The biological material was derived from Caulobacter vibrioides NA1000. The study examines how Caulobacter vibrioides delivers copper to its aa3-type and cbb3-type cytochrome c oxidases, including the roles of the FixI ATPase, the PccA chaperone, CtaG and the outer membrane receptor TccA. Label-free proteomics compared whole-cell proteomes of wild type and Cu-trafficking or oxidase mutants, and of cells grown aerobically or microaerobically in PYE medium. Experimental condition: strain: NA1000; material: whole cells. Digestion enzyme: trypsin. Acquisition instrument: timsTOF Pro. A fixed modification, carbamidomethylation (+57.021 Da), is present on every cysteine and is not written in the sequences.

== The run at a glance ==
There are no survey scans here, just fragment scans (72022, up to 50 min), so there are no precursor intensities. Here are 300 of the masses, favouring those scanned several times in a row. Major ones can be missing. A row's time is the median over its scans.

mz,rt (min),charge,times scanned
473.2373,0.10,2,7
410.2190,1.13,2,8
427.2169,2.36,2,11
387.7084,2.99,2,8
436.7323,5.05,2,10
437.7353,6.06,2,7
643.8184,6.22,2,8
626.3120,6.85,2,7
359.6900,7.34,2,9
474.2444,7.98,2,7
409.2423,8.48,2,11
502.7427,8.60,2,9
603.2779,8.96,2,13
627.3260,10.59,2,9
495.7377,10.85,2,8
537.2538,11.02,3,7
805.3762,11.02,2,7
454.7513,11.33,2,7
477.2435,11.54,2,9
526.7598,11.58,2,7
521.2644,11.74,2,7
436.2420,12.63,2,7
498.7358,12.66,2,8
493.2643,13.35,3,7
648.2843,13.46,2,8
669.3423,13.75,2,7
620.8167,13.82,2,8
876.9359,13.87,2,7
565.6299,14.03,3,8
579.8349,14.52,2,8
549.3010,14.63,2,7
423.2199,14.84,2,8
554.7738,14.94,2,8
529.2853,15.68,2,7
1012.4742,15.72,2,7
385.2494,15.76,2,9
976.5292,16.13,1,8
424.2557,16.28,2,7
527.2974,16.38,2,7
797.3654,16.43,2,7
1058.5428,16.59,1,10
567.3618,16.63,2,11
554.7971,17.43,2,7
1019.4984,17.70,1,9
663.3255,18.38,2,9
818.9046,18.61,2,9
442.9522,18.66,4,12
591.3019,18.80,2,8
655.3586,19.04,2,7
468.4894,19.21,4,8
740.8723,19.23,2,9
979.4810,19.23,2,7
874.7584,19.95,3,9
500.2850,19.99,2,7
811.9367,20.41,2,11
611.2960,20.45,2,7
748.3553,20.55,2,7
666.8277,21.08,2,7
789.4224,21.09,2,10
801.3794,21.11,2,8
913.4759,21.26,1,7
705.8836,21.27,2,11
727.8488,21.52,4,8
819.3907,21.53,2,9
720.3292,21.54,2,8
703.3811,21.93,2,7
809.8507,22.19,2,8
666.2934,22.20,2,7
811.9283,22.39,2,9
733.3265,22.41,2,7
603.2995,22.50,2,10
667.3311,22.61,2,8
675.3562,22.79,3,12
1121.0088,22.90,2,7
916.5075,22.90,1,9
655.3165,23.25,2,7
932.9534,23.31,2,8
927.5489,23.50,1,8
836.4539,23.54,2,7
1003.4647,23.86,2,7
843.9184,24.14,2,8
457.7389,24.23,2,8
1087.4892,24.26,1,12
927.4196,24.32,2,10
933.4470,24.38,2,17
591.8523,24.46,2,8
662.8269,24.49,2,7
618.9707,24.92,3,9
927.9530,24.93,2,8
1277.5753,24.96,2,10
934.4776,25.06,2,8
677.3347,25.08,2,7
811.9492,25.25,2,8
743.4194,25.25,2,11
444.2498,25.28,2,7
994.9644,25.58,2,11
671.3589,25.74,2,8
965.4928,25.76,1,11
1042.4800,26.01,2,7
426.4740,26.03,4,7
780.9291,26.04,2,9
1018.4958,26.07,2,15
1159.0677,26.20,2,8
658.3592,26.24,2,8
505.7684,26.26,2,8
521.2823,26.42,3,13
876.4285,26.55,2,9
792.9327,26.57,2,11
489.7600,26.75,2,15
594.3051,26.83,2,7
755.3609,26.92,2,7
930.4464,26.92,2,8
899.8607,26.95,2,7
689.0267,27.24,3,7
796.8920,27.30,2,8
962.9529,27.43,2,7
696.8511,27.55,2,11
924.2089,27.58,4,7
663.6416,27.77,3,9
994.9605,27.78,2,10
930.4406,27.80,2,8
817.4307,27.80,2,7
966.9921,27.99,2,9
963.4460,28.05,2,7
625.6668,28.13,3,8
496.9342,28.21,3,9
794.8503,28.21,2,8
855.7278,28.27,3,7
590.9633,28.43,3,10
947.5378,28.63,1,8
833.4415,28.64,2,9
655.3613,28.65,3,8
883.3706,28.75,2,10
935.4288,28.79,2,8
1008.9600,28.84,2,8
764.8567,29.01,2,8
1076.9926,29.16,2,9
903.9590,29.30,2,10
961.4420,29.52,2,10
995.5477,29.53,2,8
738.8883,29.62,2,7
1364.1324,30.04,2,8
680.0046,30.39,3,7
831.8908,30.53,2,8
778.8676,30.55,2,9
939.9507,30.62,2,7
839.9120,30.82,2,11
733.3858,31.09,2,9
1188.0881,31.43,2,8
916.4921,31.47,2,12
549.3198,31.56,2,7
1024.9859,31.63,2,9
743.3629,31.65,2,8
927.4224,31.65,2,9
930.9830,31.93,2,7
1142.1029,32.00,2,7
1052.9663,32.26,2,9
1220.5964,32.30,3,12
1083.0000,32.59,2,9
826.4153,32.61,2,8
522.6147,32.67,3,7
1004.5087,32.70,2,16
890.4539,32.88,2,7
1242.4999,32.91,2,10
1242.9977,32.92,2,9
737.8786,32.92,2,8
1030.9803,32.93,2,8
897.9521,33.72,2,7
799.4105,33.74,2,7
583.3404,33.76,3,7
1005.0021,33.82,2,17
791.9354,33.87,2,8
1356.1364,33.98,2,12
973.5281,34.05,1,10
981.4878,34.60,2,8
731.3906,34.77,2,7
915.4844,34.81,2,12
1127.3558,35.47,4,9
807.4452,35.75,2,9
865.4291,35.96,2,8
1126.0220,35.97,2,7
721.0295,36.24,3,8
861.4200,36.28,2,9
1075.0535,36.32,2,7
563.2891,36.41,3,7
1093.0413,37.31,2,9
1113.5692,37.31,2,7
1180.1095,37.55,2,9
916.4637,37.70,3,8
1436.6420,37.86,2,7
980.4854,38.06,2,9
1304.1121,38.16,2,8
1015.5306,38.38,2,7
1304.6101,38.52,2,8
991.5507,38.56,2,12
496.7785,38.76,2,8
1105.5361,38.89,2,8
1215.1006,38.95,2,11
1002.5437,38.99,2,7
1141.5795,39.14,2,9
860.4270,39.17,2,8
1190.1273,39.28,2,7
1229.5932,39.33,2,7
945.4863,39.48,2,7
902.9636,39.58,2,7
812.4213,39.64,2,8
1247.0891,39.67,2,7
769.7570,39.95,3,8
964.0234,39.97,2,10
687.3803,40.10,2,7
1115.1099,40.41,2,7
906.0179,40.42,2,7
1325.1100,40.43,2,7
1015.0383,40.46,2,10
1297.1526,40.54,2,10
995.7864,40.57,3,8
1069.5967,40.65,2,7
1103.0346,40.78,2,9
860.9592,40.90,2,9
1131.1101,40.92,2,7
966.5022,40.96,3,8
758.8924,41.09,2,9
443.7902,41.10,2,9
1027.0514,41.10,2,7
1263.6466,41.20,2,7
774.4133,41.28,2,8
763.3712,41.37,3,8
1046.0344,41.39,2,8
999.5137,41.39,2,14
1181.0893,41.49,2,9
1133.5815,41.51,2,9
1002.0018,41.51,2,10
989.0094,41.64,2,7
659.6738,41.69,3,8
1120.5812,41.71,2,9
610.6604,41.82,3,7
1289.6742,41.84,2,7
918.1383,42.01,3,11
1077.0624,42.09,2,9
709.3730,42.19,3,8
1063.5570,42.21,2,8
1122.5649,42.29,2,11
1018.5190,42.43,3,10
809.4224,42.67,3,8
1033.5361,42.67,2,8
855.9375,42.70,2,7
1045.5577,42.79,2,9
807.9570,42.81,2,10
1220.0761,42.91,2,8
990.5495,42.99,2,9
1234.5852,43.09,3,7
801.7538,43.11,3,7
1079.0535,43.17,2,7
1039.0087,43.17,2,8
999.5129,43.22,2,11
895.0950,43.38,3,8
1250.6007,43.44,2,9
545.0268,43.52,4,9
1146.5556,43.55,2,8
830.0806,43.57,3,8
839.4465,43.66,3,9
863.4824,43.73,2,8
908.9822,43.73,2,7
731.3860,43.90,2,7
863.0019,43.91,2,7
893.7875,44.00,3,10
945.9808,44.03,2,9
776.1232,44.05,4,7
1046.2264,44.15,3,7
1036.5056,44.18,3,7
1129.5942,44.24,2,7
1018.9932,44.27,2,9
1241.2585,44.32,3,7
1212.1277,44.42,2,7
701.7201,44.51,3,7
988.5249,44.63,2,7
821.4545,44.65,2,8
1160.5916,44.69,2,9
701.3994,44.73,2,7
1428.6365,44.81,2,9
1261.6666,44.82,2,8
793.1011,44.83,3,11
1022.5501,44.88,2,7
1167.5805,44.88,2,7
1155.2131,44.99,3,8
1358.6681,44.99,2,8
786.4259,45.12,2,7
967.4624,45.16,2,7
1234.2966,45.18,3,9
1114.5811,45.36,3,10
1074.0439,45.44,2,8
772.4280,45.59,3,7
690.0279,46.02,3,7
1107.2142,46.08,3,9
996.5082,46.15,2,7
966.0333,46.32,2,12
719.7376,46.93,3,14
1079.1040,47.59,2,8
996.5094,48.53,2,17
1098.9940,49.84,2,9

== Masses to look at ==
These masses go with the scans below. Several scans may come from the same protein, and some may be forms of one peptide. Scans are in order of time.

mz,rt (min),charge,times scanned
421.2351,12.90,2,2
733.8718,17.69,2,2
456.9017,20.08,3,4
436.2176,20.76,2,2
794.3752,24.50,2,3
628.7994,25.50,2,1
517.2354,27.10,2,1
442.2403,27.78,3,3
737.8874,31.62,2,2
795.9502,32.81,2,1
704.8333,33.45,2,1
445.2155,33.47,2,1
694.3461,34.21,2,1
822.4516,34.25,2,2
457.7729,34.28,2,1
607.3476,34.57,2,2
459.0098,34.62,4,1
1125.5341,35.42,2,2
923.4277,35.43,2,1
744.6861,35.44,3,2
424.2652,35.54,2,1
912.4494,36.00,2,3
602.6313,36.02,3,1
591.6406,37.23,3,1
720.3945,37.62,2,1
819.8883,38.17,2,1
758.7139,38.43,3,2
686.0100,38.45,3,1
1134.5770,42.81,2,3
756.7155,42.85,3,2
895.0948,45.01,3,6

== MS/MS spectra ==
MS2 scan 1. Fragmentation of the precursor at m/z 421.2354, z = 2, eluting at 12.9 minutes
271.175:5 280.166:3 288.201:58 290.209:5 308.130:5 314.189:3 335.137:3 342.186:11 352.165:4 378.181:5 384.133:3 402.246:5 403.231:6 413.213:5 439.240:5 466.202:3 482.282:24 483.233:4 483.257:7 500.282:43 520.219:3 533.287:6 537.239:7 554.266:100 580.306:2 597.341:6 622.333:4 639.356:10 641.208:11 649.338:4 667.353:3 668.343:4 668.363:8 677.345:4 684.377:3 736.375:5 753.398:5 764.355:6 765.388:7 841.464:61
Annotation:
288.201,y2
403.231,y3
500.282,y4
342.186,b3
439.240,b4
554.266,b5
667.353,b6
271.175,y2-NH3
483.257,y4-NH3
639.356,y5-NH3
753.398,y6-NH3
537.239,b5-NH3
649.338,b6-H2O
314.189,a3
841.464,parent
483.233,int. NRPD
Best hit: ANRPDLR
How sure: 0.95
Lower-ranked matches: -

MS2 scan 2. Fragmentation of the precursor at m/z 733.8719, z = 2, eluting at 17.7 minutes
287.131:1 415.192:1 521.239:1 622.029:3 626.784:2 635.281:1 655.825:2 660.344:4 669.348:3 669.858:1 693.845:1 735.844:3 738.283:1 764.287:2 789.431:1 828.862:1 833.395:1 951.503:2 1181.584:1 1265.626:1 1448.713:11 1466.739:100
Annotation:
660.344,y6
951.503,y8
1181.584,y10
669.348,y11++
415.192,b3
1466.739,parent
Best hit: ERETYKPPYGAR
How sure: 0.90
Lower-ranked matches: -

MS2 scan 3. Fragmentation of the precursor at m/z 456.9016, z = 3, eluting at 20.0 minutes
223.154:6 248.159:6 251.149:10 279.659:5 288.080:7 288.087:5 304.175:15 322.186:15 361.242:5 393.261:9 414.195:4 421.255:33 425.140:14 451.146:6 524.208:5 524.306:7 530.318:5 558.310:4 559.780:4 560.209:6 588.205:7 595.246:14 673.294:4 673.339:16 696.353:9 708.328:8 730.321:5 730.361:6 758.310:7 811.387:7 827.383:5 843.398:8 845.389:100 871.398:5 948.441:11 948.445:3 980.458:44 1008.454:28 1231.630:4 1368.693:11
Annotation:
248.159,y2
361.242,y3
524.306,y4
696.353,y6
811.387,y7
948.441,y8
559.780,y10++
1231.630,y11
251.149,b2
322.186,b3
421.255,b4
558.310,b5
279.659,b5++
673.339,b6
730.361,b7
845.389,b8
1008.454,b9
304.175,b3-H2O
827.383,b8-H2O
414.195,b8-H2O++
223.154,a2
393.261,a4
530.318,a5
980.458,a9
1368.693,parent
288.080,int. DGD
425.140,int. HDGD
451.146,int. DGDY
Best hit: HIAVHDGDYITK
How sure: 0.99
Lower-ranked matches: -

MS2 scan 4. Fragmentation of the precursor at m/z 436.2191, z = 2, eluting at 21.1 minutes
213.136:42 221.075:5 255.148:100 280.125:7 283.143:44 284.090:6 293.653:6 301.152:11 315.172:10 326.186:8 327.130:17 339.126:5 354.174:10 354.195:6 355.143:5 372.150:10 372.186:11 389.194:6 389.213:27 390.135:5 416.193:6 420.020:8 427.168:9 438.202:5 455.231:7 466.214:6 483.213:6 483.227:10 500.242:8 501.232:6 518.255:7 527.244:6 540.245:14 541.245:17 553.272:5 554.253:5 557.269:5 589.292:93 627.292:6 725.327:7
Annotation: none made
Best hit: unassigned

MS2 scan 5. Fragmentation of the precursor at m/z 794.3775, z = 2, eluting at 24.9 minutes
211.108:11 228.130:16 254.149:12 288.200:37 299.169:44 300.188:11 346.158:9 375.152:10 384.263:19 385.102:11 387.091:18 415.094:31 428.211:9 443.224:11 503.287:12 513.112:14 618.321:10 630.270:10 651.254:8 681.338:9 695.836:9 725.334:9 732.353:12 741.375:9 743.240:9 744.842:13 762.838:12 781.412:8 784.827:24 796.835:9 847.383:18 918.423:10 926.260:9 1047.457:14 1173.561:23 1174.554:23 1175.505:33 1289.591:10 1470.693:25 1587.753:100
Annotation: none made
Best hit: none found

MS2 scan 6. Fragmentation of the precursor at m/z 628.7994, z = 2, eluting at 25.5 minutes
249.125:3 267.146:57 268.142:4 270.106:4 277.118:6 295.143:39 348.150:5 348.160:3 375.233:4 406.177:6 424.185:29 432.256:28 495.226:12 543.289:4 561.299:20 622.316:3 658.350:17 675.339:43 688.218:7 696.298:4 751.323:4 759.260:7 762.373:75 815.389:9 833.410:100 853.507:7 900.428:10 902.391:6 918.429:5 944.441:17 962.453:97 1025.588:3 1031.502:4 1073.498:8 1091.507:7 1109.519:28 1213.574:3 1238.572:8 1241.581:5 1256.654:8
Annotation:
375.233,y3
432.256,y4
561.299,y5
675.339,y6
762.373,y7
833.410,y8
962.453,y9
1109.519,y10
295.143,b2
424.185,b3
495.226,b4
696.298,b6
543.289,y5-H2O
944.441,y9-H2O
1091.507,y10-H2O
406.177,b3-H2O
267.146,a2
249.125,int. FE-CO
277.118,int. FE
Best hit: FFEASNEGTVR
How sure: 0.99
Lower-ranked matches: -

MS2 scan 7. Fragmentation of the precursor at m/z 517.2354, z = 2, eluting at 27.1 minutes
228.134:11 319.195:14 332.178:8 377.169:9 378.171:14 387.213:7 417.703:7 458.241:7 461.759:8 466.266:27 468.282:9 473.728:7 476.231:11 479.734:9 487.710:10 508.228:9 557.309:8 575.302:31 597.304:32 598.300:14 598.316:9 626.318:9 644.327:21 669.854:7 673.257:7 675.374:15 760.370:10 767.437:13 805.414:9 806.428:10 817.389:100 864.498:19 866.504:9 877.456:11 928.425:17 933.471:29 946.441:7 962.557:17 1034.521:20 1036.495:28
Annotation:
319.195,y3
466.266,y4
597.304,y5
760.370,y6
817.389,y7
946.441,y8
473.728,y8++
928.425,y8-H2O
508.228,parent-H2O++
Best hit: SEGYMFTAK
How sure: 0.99
Lower-ranked matches: -

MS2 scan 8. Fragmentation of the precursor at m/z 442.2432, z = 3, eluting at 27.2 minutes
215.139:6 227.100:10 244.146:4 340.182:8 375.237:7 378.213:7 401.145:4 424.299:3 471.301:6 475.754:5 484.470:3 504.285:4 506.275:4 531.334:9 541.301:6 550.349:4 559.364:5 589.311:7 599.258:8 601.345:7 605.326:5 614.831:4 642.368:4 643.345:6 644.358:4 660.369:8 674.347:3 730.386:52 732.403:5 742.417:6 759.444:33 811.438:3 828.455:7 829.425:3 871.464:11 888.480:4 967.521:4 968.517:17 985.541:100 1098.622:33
Annotation:
531.334,y4
660.369,y5
759.444,y6
888.480,y7
985.541,y8
1098.622,y9
227.100,b2
340.182,b3
642.368,y5-H2O
643.345,y5-NH3
742.417,y6-NH3
871.464,y7-NH3
967.521,y8-H2O
968.517,y8-NH3
541.301,y9-NH3++
605.326,y10-H2O++
Best hit: PELPEVETVRR
How sure: 0.99
Lower-ranked matches: -

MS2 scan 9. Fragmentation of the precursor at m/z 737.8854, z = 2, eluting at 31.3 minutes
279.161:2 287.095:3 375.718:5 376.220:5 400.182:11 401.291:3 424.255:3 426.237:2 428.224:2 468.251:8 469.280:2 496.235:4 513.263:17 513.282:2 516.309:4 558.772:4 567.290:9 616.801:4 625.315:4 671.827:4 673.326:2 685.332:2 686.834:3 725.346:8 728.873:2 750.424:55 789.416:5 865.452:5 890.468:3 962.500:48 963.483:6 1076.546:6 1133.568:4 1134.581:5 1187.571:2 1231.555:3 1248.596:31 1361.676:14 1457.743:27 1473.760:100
Annotation:
401.291,y3
516.309,y4
750.424,y6
375.718,y6++
865.452,y7
962.500,y8
1076.546,y9
1133.568,y10
567.290,y10++
1248.596,y11
1361.676,y12
513.263,b5
725.346,b7
1187.571,b11
558.772,y10-NH3++
1231.555,y11-NH3
496.235,b5-NH3
728.873,parent-H2O++
400.182,int. IDGN
1134.581,y10 M+1
Best hit: IIDGNPDPHDILR
How sure: 0.99
Lower-ranked matches: -

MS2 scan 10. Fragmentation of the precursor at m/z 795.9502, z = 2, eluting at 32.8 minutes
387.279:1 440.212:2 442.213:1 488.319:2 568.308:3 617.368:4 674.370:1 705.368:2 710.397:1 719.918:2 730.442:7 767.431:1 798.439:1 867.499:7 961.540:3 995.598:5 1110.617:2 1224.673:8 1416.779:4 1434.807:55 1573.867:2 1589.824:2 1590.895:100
Annotation:
387.279,y3
488.319,y4
617.368,y5
730.442,y6
867.499,y7
995.598,y8
1110.617,y9
1224.673,y10
1434.807,y12
767.431,y13++
1416.779,b13
1590.895,parent
440.212,int. PIND
568.308,int. PINDK
705.368,int. PINDKH
Best hit: GVPINDKHIETIVR
How sure: 0.99
Lower-ranked matches: -

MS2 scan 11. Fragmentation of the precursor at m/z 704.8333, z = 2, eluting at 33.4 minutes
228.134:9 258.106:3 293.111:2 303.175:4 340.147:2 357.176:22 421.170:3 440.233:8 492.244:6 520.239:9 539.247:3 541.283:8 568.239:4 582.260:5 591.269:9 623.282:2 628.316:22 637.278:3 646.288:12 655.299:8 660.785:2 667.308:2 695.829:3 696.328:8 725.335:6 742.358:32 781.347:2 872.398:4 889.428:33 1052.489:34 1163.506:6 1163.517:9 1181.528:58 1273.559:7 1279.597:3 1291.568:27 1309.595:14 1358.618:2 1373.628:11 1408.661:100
Annotation:
303.175,y3
440.233,y4
541.283,y5
628.316,y6
742.358,y7
889.428,y8
1052.489,y9
1181.528,y10
591.269,y10++
1309.595,y11
655.299,y11++
228.134,b2
357.176,b3
520.239,b4
667.308,b5
781.347,b6
1163.517,b10
582.260,b10++
725.335,y7-NH3
872.398,y8-NH3
1291.568,y11-H2O
646.288,y11-H2O++
340.147,b3-NH3
492.244,a4
695.829,parent-H2O++
1408.661,parent
258.106,int. QE
293.111,int. EY
421.170,int. QEY
568.239,int. QEYF
Best hit: VQEYFNSTHGAR
How sure: 0.99
Lower-ranked matches: -

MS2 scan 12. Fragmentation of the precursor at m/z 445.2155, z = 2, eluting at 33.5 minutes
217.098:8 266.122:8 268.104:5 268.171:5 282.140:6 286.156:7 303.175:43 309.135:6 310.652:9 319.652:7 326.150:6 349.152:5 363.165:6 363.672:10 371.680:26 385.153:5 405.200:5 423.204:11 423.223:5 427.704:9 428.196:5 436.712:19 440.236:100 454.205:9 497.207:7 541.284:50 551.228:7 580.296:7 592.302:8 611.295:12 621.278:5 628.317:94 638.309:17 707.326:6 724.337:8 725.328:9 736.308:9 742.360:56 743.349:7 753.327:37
Relative to scan 11, the neutral mass is about 519.24 Da lighter. Recurring here: scan 11's y3, y4, y5, y6 and y7.
Annotation:
303.175,y3
440.236,y4
541.284,y5
628.317,y6
742.360,y7
371.680,y7++
349.152,b3
611.295,y6-NH3
725.328,y7-NH3
Best hit: FNSTHGAR
How sure: 0.99
Lower-ranked matches: -

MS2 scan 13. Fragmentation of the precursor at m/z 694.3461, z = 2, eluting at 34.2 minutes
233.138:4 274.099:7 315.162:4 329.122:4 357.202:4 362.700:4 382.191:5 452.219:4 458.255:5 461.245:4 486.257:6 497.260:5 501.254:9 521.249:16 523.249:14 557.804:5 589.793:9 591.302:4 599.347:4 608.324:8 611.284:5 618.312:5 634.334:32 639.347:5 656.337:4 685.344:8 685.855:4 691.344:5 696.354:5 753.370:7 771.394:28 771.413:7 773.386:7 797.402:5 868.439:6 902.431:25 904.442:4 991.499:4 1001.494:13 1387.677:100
Annotation:
521.249,y5
634.334,y6
771.394,y7
902.431,y8
1001.494,y9
501.254,y9++
557.804,y10++
608.324,y11++
274.099,b3
486.257,b5
753.370,y7-H2O
685.344,parent-H2O++
1387.677,parent
382.191,int. MHL
Best hit: GDTLVMHLGMTGR
How sure: 0.99
Lower-ranked matches: -

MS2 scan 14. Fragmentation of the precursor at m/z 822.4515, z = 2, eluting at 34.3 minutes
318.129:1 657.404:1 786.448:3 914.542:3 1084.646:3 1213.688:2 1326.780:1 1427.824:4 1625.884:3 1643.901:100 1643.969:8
Annotation:
657.404,y6
786.448,y7
914.542,y8
1084.646,y10
1213.688,y11
1326.780,y12
1427.824,y13
318.129,b3
1643.901,parent
Best hit: TDTLEGLKENVIVGR
How sure: 0.90
Lower-ranked matches: -

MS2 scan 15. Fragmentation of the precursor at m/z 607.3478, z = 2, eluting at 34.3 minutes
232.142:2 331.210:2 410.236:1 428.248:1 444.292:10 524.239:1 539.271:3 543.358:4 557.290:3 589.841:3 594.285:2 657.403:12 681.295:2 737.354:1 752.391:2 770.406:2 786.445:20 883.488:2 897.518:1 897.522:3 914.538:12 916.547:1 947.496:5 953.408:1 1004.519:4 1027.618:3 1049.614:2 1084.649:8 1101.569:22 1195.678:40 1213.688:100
Against scan 14, this peptide measures about 430.21 Da lighter. Recurring here: scan 14's y6, y7, y8 and y10.
Annotation:
232.142,y2
331.210,y3
444.292,y4
543.358,y5
657.403,y6
786.445,y7
914.538,y8
1027.618,y9
1084.649,y10
428.248,b4
557.290,b5
770.406,b7
883.488,b8
897.518,y8-NH3
410.236,b4-H2O
752.391,b7-H2O
1213.688,parent
Best hit: EGLKENVIVGR
How sure: 0.99
Lower-ranked matches: -

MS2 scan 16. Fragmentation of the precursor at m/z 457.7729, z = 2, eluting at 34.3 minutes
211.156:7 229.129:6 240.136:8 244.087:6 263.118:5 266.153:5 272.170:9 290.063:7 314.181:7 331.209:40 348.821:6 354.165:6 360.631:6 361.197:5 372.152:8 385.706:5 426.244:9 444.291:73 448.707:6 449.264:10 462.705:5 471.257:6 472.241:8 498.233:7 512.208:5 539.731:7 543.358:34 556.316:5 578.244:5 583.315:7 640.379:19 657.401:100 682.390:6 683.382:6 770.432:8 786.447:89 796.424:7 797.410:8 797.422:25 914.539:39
Compared with scan 15, this peptide measures about 299.15 Da lighter. The peaks in common include scan 15's y3, y4, y5, y6 and y7. Moved by the same mass: scan 15's b7 to 471.257 (b4 here).
Annotation:
331.209,y3
444.291,y4
543.358,y5
657.401,y6
786.447,y7
471.257,b4
314.181,y3-NH3
640.379,y6-NH3
240.136,b2-H2O
449.264,parent-NH3++
914.539,parent
Best hit: KENVIVGR
How sure: 0.99
Lower-ranked matches: -

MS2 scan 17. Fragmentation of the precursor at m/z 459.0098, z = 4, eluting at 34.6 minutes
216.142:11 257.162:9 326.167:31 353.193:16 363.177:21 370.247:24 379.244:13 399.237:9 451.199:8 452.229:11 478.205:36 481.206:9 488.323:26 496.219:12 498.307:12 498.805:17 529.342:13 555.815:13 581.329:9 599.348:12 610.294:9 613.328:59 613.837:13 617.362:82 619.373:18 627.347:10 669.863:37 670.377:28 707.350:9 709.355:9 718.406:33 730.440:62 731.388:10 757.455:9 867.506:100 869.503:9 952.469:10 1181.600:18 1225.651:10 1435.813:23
Against scan 10, the neutral mass is about 242.12 Da heavier. Recurring here: that scan's y4, y5, y6 and y7.
Annotation:
488.323,y4
617.362,y5
730.440,y6
867.506,y7
498.307,y8++
555.815,y9++
1225.651,y10
613.328,y10++
669.863,y11++
1435.813,y12
718.406,y12++
257.162,y2-NH3
370.247,y3-NH3
599.348,y5-H2O
379.244,int. KHI
496.219,int. N[+0.9840]DKH
Best hit: LQGVPIN[+0.9840]DKHIETIVR
How sure: 0.99
Lower-ranked matches: -

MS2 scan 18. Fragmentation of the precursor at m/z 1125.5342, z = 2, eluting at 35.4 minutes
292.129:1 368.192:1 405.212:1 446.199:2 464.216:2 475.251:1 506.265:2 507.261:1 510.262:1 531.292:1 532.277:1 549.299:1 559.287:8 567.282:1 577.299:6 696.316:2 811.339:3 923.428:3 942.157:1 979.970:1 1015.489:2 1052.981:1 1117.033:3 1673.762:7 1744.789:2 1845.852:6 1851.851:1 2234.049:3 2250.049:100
Annotation:
510.262,y4
567.282,y5
696.316,y6
811.339,y7
1673.762,y15
1744.789,y16
1845.852,y17
923.428,y17++
979.970,y18++
1015.489,y19++
292.129,b3
405.212,b4
506.265,b5
577.299,b6
559.287,b6-H2O
1851.851,b18-H2O
549.299,a6
1117.033,parent-NH3++
2250.049,parent
Best hit: GYALTAPLTEDGHIDEGEYAK
How sure: 0.90
Lower-ranked matches: -

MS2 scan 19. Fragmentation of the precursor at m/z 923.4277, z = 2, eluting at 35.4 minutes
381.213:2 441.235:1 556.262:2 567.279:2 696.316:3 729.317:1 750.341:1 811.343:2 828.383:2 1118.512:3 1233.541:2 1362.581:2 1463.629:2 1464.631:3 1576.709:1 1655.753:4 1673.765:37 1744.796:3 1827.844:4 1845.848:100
Against scan 18, this peptide measures about 404.21 Da lighter. The peaks in common include that scan's y5, y6, y7, y15 and y16.
Annotation:
381.213,y3
567.279,y5
696.316,y6
811.343,y7
1118.512,y10
1233.541,y11
1362.581,y12
1463.629,y13
1576.709,y14
1673.765,y15
1744.796,y16
1655.753,y15-H2O
828.383,y15-H2O++
1845.848,parent
441.235,int. PLTE
556.262,int. PLTED
1464.631,y13 M+1
Best hit: TAPLTEDGHIDEGEYAK
How sure: 0.99
Lower-ranked matches: -

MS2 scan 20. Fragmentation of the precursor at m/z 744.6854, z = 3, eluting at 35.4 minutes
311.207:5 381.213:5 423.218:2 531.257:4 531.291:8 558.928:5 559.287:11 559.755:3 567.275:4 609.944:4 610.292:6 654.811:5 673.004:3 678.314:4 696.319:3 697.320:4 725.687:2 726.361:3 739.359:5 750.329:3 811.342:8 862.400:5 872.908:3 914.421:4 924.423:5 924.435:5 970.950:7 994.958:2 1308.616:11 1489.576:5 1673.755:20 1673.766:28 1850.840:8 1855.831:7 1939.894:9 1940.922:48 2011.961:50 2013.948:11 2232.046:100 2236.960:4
Relative to scan 18, this peptide measures about 18.02 Da lighter. Shared peaks include that scan's y5, y6, y7 and y15. Shifted by that mass, divided by the ion's charge: that scan's b6 to 559.287, y17++ to 914.421, y18++ to 970.950.
Annotation:
381.213,y3
567.275,y5
696.319,y6
811.342,y7
924.435,y8
531.257,y9++
559.755,y10++
1673.766,y15
872.908,y16++
914.421,y17++
1940.922,y18
970.950,y18++
2011.961,y19
559.287,b6
1308.616,b13
654.811,b13++
678.314,y6-H2O
531.291,a6
2232.046,parent
Best hit: GYALT[-18.0106]APLTEDGHIDEGEYAK
How sure: 0.90
Lower-ranked matches: -

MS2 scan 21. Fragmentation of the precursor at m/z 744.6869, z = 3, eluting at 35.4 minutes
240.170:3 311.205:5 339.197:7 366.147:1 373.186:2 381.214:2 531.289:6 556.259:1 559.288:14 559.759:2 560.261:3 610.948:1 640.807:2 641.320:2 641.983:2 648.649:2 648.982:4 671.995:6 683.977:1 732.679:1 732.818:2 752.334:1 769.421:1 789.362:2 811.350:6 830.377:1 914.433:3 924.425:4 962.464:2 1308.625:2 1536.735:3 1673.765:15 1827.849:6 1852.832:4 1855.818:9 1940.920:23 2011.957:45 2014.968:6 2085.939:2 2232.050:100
Same precursor as scan 20 and at about the same time. Shared peaks include scan 20's y3, y7, y8, y10++, y15, y17++, y18 and y19.
Annotation:
381.214,y3
811.350,y7
924.425,y8
559.759,y10++
1673.765,y15
1827.849,y17
914.433,y17++
1940.920,y18
2011.957,y19
559.288,b6
769.421,b8
1308.625,b13
1536.735,b15
2085.939,b20
962.464,y18-NH3++
2232.050,parent
556.259,int. PLTED
Best hit: GYALT[-18.0106]APLTEDGHIDEGEYAK
How sure: 0.85
Lower-ranked matches: another sequence or form [0.15]

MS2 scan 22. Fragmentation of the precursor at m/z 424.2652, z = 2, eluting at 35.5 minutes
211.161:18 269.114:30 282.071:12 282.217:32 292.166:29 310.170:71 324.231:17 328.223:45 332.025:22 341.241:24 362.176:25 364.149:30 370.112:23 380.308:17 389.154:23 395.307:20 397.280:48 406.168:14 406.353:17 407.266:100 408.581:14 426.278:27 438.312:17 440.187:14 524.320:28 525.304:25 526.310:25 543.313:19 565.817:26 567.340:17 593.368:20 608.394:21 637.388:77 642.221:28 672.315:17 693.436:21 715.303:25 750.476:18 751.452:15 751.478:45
Annotation:
310.170,y2
637.388,y5
750.476,y6
324.231,b3
292.166,y2-H2O
407.266,b4-H2O
328.223,int. LLT
Best hit: PLLTLYK
How sure: 0.95
Lower-ranked matches: -

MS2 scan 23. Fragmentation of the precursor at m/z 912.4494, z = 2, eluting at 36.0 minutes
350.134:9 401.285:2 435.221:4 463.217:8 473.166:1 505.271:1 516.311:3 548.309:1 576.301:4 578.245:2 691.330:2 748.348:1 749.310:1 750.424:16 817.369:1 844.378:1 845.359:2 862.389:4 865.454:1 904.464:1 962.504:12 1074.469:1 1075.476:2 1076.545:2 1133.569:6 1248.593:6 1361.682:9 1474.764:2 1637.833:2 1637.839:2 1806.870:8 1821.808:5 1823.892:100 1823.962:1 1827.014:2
Compared with scan 9, the neutral mass is about 349.13 Da heavier. Recurring here: scan 9's y4, y6, y7, y8, y9, y10, y11 and y12. Moved by the same mass: scan 9's b5 to 862.389 (b8 here), b7 to 1074.469 (b10 here).
Annotation:
401.285,y3
516.311,y4
750.424,y6
865.454,y7
962.504,y8
1076.545,y9
1133.569,y10
1248.593,y11
1361.682,y12
1474.764,y13
1637.833,y14
350.134,b3
463.217,b4
576.301,b5
691.330,b6
748.348,b7
862.389,b8
1074.469,b10
844.378,b8-H2O
845.359,b8-NH3
435.221,a4
548.309,a5
1823.892,parent
Best hit: GEYIIDGNPDPHDILR
How sure: 0.99
Lower-ranked matches: -

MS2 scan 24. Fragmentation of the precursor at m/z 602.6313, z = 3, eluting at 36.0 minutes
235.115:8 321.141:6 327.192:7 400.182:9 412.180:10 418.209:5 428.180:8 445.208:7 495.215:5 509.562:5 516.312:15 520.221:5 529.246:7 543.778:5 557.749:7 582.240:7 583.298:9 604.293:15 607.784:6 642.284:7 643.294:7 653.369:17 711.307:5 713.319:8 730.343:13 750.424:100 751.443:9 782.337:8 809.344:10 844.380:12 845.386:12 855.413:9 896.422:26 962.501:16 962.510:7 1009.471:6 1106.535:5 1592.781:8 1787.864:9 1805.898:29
Annotation:
516.312,y4
653.369,y5
327.192,y5++
750.424,y6
962.501,y8
445.208,b4
730.343,b7
844.380,b8
400.182,int. IDGN
845.386,b8 M+1
Best hit: GE[-18.0106]YIIDGNPDPHDILR
How sure: 0.35
Lower-ranked matches: another sequence or form [0.65]

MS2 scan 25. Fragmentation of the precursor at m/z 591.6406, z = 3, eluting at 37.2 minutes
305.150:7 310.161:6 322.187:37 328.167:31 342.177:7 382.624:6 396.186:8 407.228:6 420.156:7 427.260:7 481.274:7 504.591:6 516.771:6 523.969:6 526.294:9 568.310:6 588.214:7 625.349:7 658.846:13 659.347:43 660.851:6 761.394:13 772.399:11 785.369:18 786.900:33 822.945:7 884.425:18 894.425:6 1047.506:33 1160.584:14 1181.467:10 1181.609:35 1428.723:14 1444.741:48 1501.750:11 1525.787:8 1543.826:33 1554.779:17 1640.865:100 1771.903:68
Annotation:
625.349,y5
785.369,y6
884.425,y7
1047.506,y8
1160.584,y9
1444.741,y12
1501.750,y13
786.900,y14++
1554.779,y14-H2O
481.274,b6-H2O
322.187,int. ALH
342.177,int. GLGN
Best hit: TVAGLGNIYVCEALHR
How sure: 0.99
Lower-ranked matches: -

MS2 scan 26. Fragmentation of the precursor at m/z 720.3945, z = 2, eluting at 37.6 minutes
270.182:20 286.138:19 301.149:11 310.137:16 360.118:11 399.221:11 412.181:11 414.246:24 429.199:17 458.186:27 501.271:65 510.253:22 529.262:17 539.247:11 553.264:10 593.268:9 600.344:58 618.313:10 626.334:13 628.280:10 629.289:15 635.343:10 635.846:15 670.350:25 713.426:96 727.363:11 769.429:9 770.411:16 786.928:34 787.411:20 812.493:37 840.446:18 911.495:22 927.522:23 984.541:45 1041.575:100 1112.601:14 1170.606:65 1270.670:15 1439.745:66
Annotation:
414.246,y4
501.271,y5
600.344,y6
713.426,y7
812.493,y8
927.522,y9
984.541,y10
1041.575,y11
1170.606,y12
635.343,y13++
270.182,b3
399.221,b4
727.363,b8
840.446,b9
626.334,y13-H2O++
286.138,int. VEG
635.846,y13++ M+1
Best hit: AVVEGGDVLVSLGS[-18.0106]R
How sure: 0.80
Lower-ranked matches: another sequence or form [0.20]

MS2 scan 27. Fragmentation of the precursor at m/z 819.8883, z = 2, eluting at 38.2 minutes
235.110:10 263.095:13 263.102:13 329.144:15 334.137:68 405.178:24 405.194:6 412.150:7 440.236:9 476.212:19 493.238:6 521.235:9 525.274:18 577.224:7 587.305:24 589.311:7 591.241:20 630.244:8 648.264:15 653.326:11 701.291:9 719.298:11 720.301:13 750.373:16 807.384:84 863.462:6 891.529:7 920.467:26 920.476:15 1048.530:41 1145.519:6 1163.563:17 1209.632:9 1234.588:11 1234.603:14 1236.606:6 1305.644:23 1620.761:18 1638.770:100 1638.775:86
Annotation:
440.236,y3
587.305,y4
750.373,y5
807.384,y6
920.476,y7
1048.530,y9
1163.563,y10
1234.603,y11
1305.644,y12
653.326,y12++
263.102,b2
334.137,b3
405.178,b4
476.212,b5
591.241,b6
648.264,b7
719.298,b8
630.244,b7-H2O
701.291,b8-H2O
235.110,a2
1638.770,parent
329.144,int. AAAD
Best hit: DFAAADGALGYFQHR
How sure: 0.99
Lower-ranked matches: -

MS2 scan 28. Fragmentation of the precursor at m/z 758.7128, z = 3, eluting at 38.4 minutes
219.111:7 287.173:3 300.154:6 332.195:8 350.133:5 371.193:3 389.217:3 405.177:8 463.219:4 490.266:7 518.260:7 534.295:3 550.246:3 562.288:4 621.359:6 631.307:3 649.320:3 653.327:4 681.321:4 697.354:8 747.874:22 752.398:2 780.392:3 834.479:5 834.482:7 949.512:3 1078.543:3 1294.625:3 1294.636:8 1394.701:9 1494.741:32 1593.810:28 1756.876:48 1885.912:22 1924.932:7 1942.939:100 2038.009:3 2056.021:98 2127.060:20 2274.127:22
Annotation:
621.359,y5
834.482,y7
949.512,y8
1078.543,y9
1294.625,y11
697.354,y12++
1494.741,y13
747.874,y13++
1593.810,y14
1756.876,y15
1885.912,y16
1942.939,y17
2056.021,y18
2127.060,y19
219.111,b2
332.195,b3
389.217,b4
518.260,b5
681.321,b6
780.392,b7
1924.932,y17-H2O
2038.009,y18-H2O
490.266,a5
653.327,a6
752.398,a7
2274.127,parent
300.154,int. LGE
350.133,int. GEY
371.193,int. ALGE
463.219,int. LGEY
Best hit: FALGEYVTVTDEDGRPLTYK
How sure: 0.99
Lower-ranked matches: -

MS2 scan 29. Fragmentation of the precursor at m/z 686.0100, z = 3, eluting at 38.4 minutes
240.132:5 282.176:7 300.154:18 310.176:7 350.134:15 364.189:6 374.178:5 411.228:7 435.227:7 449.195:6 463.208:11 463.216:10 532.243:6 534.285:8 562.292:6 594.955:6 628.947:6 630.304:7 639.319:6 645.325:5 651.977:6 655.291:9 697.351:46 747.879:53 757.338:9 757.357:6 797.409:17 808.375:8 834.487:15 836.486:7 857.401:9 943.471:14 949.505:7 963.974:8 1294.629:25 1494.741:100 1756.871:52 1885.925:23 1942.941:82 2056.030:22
Relative to scan 28, the neutral mass is about 218.11 Da lighter. The peaks in common include scan 28's y8, y11, y12++, y13, y13++, y15, y16 and y17. Moved by the same mass: scan 28's b5 to 300.154 (b3 here), b6 to 463.216 (b4 here), b7 to 562.292 (b5 here).
Annotation:
310.176,y2
411.228,y3
834.487,y7
949.505,y8
1294.629,y11
697.351,y12++
1494.741,y13
747.879,y13++
797.409,y14++
1756.871,y15
1885.925,y16
943.471,y16++
1942.941,y17
300.154,b3
463.216,b4
562.292,b5
645.325,b6-H2O
435.227,a4
2056.030,parent
350.134,int. GEY
364.189,int. YVT
Best hit: LGEYVTVTDEDGRPLTYK
How sure: 0.99
Lower-ranked matches: -

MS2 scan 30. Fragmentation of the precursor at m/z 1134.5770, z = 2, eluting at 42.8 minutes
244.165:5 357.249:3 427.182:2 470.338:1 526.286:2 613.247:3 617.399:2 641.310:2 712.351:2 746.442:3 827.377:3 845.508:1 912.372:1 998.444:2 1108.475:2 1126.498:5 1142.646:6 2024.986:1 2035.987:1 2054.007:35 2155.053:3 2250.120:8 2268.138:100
Annotation:
244.165,y2
357.249,y3
470.338,y4
617.399,y5
746.442,y6
845.508,y7
1142.646,y10
2054.007,y19
2155.053,y20
526.286,b5
641.310,b6
712.351,b7
827.377,b8
998.444,b10
1126.498,b11
2024.986,b19
2035.987,y19-H2O
1108.475,b11-H2O
2268.138,parent
427.182,int. PDVD
613.247,int. PDVDAD
Best hit: ITPDVDADGNQPEAVEFLIPK
How sure: 0.99
Lower-ranked matches: -

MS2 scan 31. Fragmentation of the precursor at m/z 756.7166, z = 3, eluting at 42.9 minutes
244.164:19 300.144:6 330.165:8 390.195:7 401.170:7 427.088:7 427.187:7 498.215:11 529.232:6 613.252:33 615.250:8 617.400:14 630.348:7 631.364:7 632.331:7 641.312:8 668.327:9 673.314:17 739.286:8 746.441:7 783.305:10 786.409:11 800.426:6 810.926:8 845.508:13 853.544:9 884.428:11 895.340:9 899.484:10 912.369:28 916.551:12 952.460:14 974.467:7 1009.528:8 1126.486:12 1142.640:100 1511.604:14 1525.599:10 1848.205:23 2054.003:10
The same neutral mass as scan 30, at another charge and at about the same time. Shared peaks include scan 30's b6, b11, y2, y5, y6, y7, y10 and y19.
Annotation:
244.164,y2
617.400,y5
746.441,y6
845.508,y7
916.551,y8
1142.640,y10
2054.003,y19
641.312,b6
1126.486,b11
498.215,int. PDVDA
673.314,int. PEAVEF
Best hit: ITPDVDADGNQPEAVEFLIPK
How sure: 0.90
Lower-ranked matches: -

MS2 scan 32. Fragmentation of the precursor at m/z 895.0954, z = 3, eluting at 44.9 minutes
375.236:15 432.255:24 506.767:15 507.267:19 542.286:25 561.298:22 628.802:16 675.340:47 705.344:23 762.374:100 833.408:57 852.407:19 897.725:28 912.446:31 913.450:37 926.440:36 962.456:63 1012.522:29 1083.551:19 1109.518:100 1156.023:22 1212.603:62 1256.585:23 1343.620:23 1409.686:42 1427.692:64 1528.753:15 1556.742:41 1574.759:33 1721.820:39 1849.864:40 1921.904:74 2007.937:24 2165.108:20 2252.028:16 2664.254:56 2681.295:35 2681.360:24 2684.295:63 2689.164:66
Against scan 6, the neutral mass is about 1426.68 Da heavier. Recurring here: that scan's y3, y4, y5, y6, y7, y8, y9 and y10. Shifted by that mass: scan 6's b2 to 1721.820 (b16 here), b4 to 1921.904 (b18 here).
Annotation:
375.236,y3
432.255,y4
561.298,y5
675.340,y6
762.374,y7
833.408,y8
962.456,y9
1109.518,y10
1256.585,y11
628.802,y11++
1343.620,y12
913.450,b9
1012.522,b10
506.767,b10++
1083.551,b11
542.286,b11++
1212.603,b12
1427.692,b14
1574.759,b15
1721.820,b16
1921.904,b18
2252.028,b21
1409.686,b14-H2O
705.344,b14-H2O++
1556.742,b15-H2O
852.407,b16-H2O++
507.267,b10++ M+1
Best hit: TFHIGGTAQVAEQSFFEASNEGTVR
How sure: 0.99
Lower-ranked matches: -

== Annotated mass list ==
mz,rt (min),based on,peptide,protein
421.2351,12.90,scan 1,ANRPDLR,mutM
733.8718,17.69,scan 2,ERETYKPPYGAR,rpoC
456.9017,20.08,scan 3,HIAVHDGDYITK,rpoC
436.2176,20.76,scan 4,not assigned,-
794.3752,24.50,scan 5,not assigned,-
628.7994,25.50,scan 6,FFEASNEGTVR,rpoC
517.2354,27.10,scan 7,SEGYMFTAK,Regulatory protein VirG (A0A0H3C6V8)
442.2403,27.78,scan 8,PELPEVETVRR,mutM
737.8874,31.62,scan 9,IIDGNPDPHDILR,rpoC
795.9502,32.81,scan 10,GVPINDKHIETIVR,rpoC
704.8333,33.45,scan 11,VQEYFNSTHGAR,rpoC
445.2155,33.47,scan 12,FNSTHGAR,rpoC
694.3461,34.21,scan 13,GDTLVMHLGMTGR,mutM
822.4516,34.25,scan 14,TDTLEGLKENVIVGR,rpoC
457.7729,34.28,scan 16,KENVIVGR,rpoC
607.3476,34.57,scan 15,EGLKENVIVGR,rpoC
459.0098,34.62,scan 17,LQGVPIN[+0.9840]DKHIETIVR,rpoC
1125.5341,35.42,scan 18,GYALTAPLTEDGHIDEGEYAK,Uncharacterized protein (A0A0H3C9L7)
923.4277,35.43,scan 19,TAPLTEDGHIDEGEYAK,Uncharacterized protein (A0A0H3C9L7)
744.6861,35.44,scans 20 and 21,GYALT[-18.0106]APLTEDGHIDEGEYAK,Uncharacterized protein (A0A0H3C9L7)
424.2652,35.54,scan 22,PLLTLYK,Acetyltransferase (A0A0H3C5W8)
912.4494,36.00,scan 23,GEYIIDGNPDPHDILR,rpoC
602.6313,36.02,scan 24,GE[-18.0106]YIIDGNPDPHDILR (only a guess),"rpoC, if the peptide is right"
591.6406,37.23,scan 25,TVAGLGNIYVCEALHR,mutM
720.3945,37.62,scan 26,AVVEGGDVLVSLGS[-18.0106]R (uncertain),"rpoC, if the peptide is right"
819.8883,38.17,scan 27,DFAAADGALGYFQHR,mutM
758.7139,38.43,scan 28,FALGEYVTVTDEDGRPLTYK,Uncharacterized protein (A0A0H3C9L7)
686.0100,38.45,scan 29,LGEYVTVTDEDGRPLTYK,Uncharacterized protein (A0A0H3C9L7)
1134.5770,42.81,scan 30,ITPDVDADGNQPEAVEFLIPK,rpoC
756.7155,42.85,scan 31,ITPDVDADGNQPEAVEFLIPK,rpoC
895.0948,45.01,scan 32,TFHIGGTAQVAEQSFFEASNEGTVR,rpoC

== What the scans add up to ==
- Scans 1, 8, 13, 25 and 27: 5 peptides of Formamidopyrimidine-DNA glycosylase (mutM, B8GVY4). These scans cover residues 2-12, 28-34, 67-79, 179-194 and 235-249 of its 287 residues.
- Scans 2, 3, 6, 9, 10, 11, 12, 14, 15, 16, 17, 23, 30, 31 and 32: 14 peptides of DNA-directed RNA polymerase subunit beta' (rpoC, Q9AAU1). These scans cover residues 765-776, 930-954, 984-995, 1168-1188, 1191-1218, 1239-1254 and 1337-1351 of its 1396 residues. Scans 24 and 26 may belong here too.
- Scans 18, 19, 20, 21, 28 and 29: 4 peptides of Uncharacterized protein (CCNA_01520, A0A0H3C9L7). These scans cover residues 26-46 and 97-116 of its 124 residues.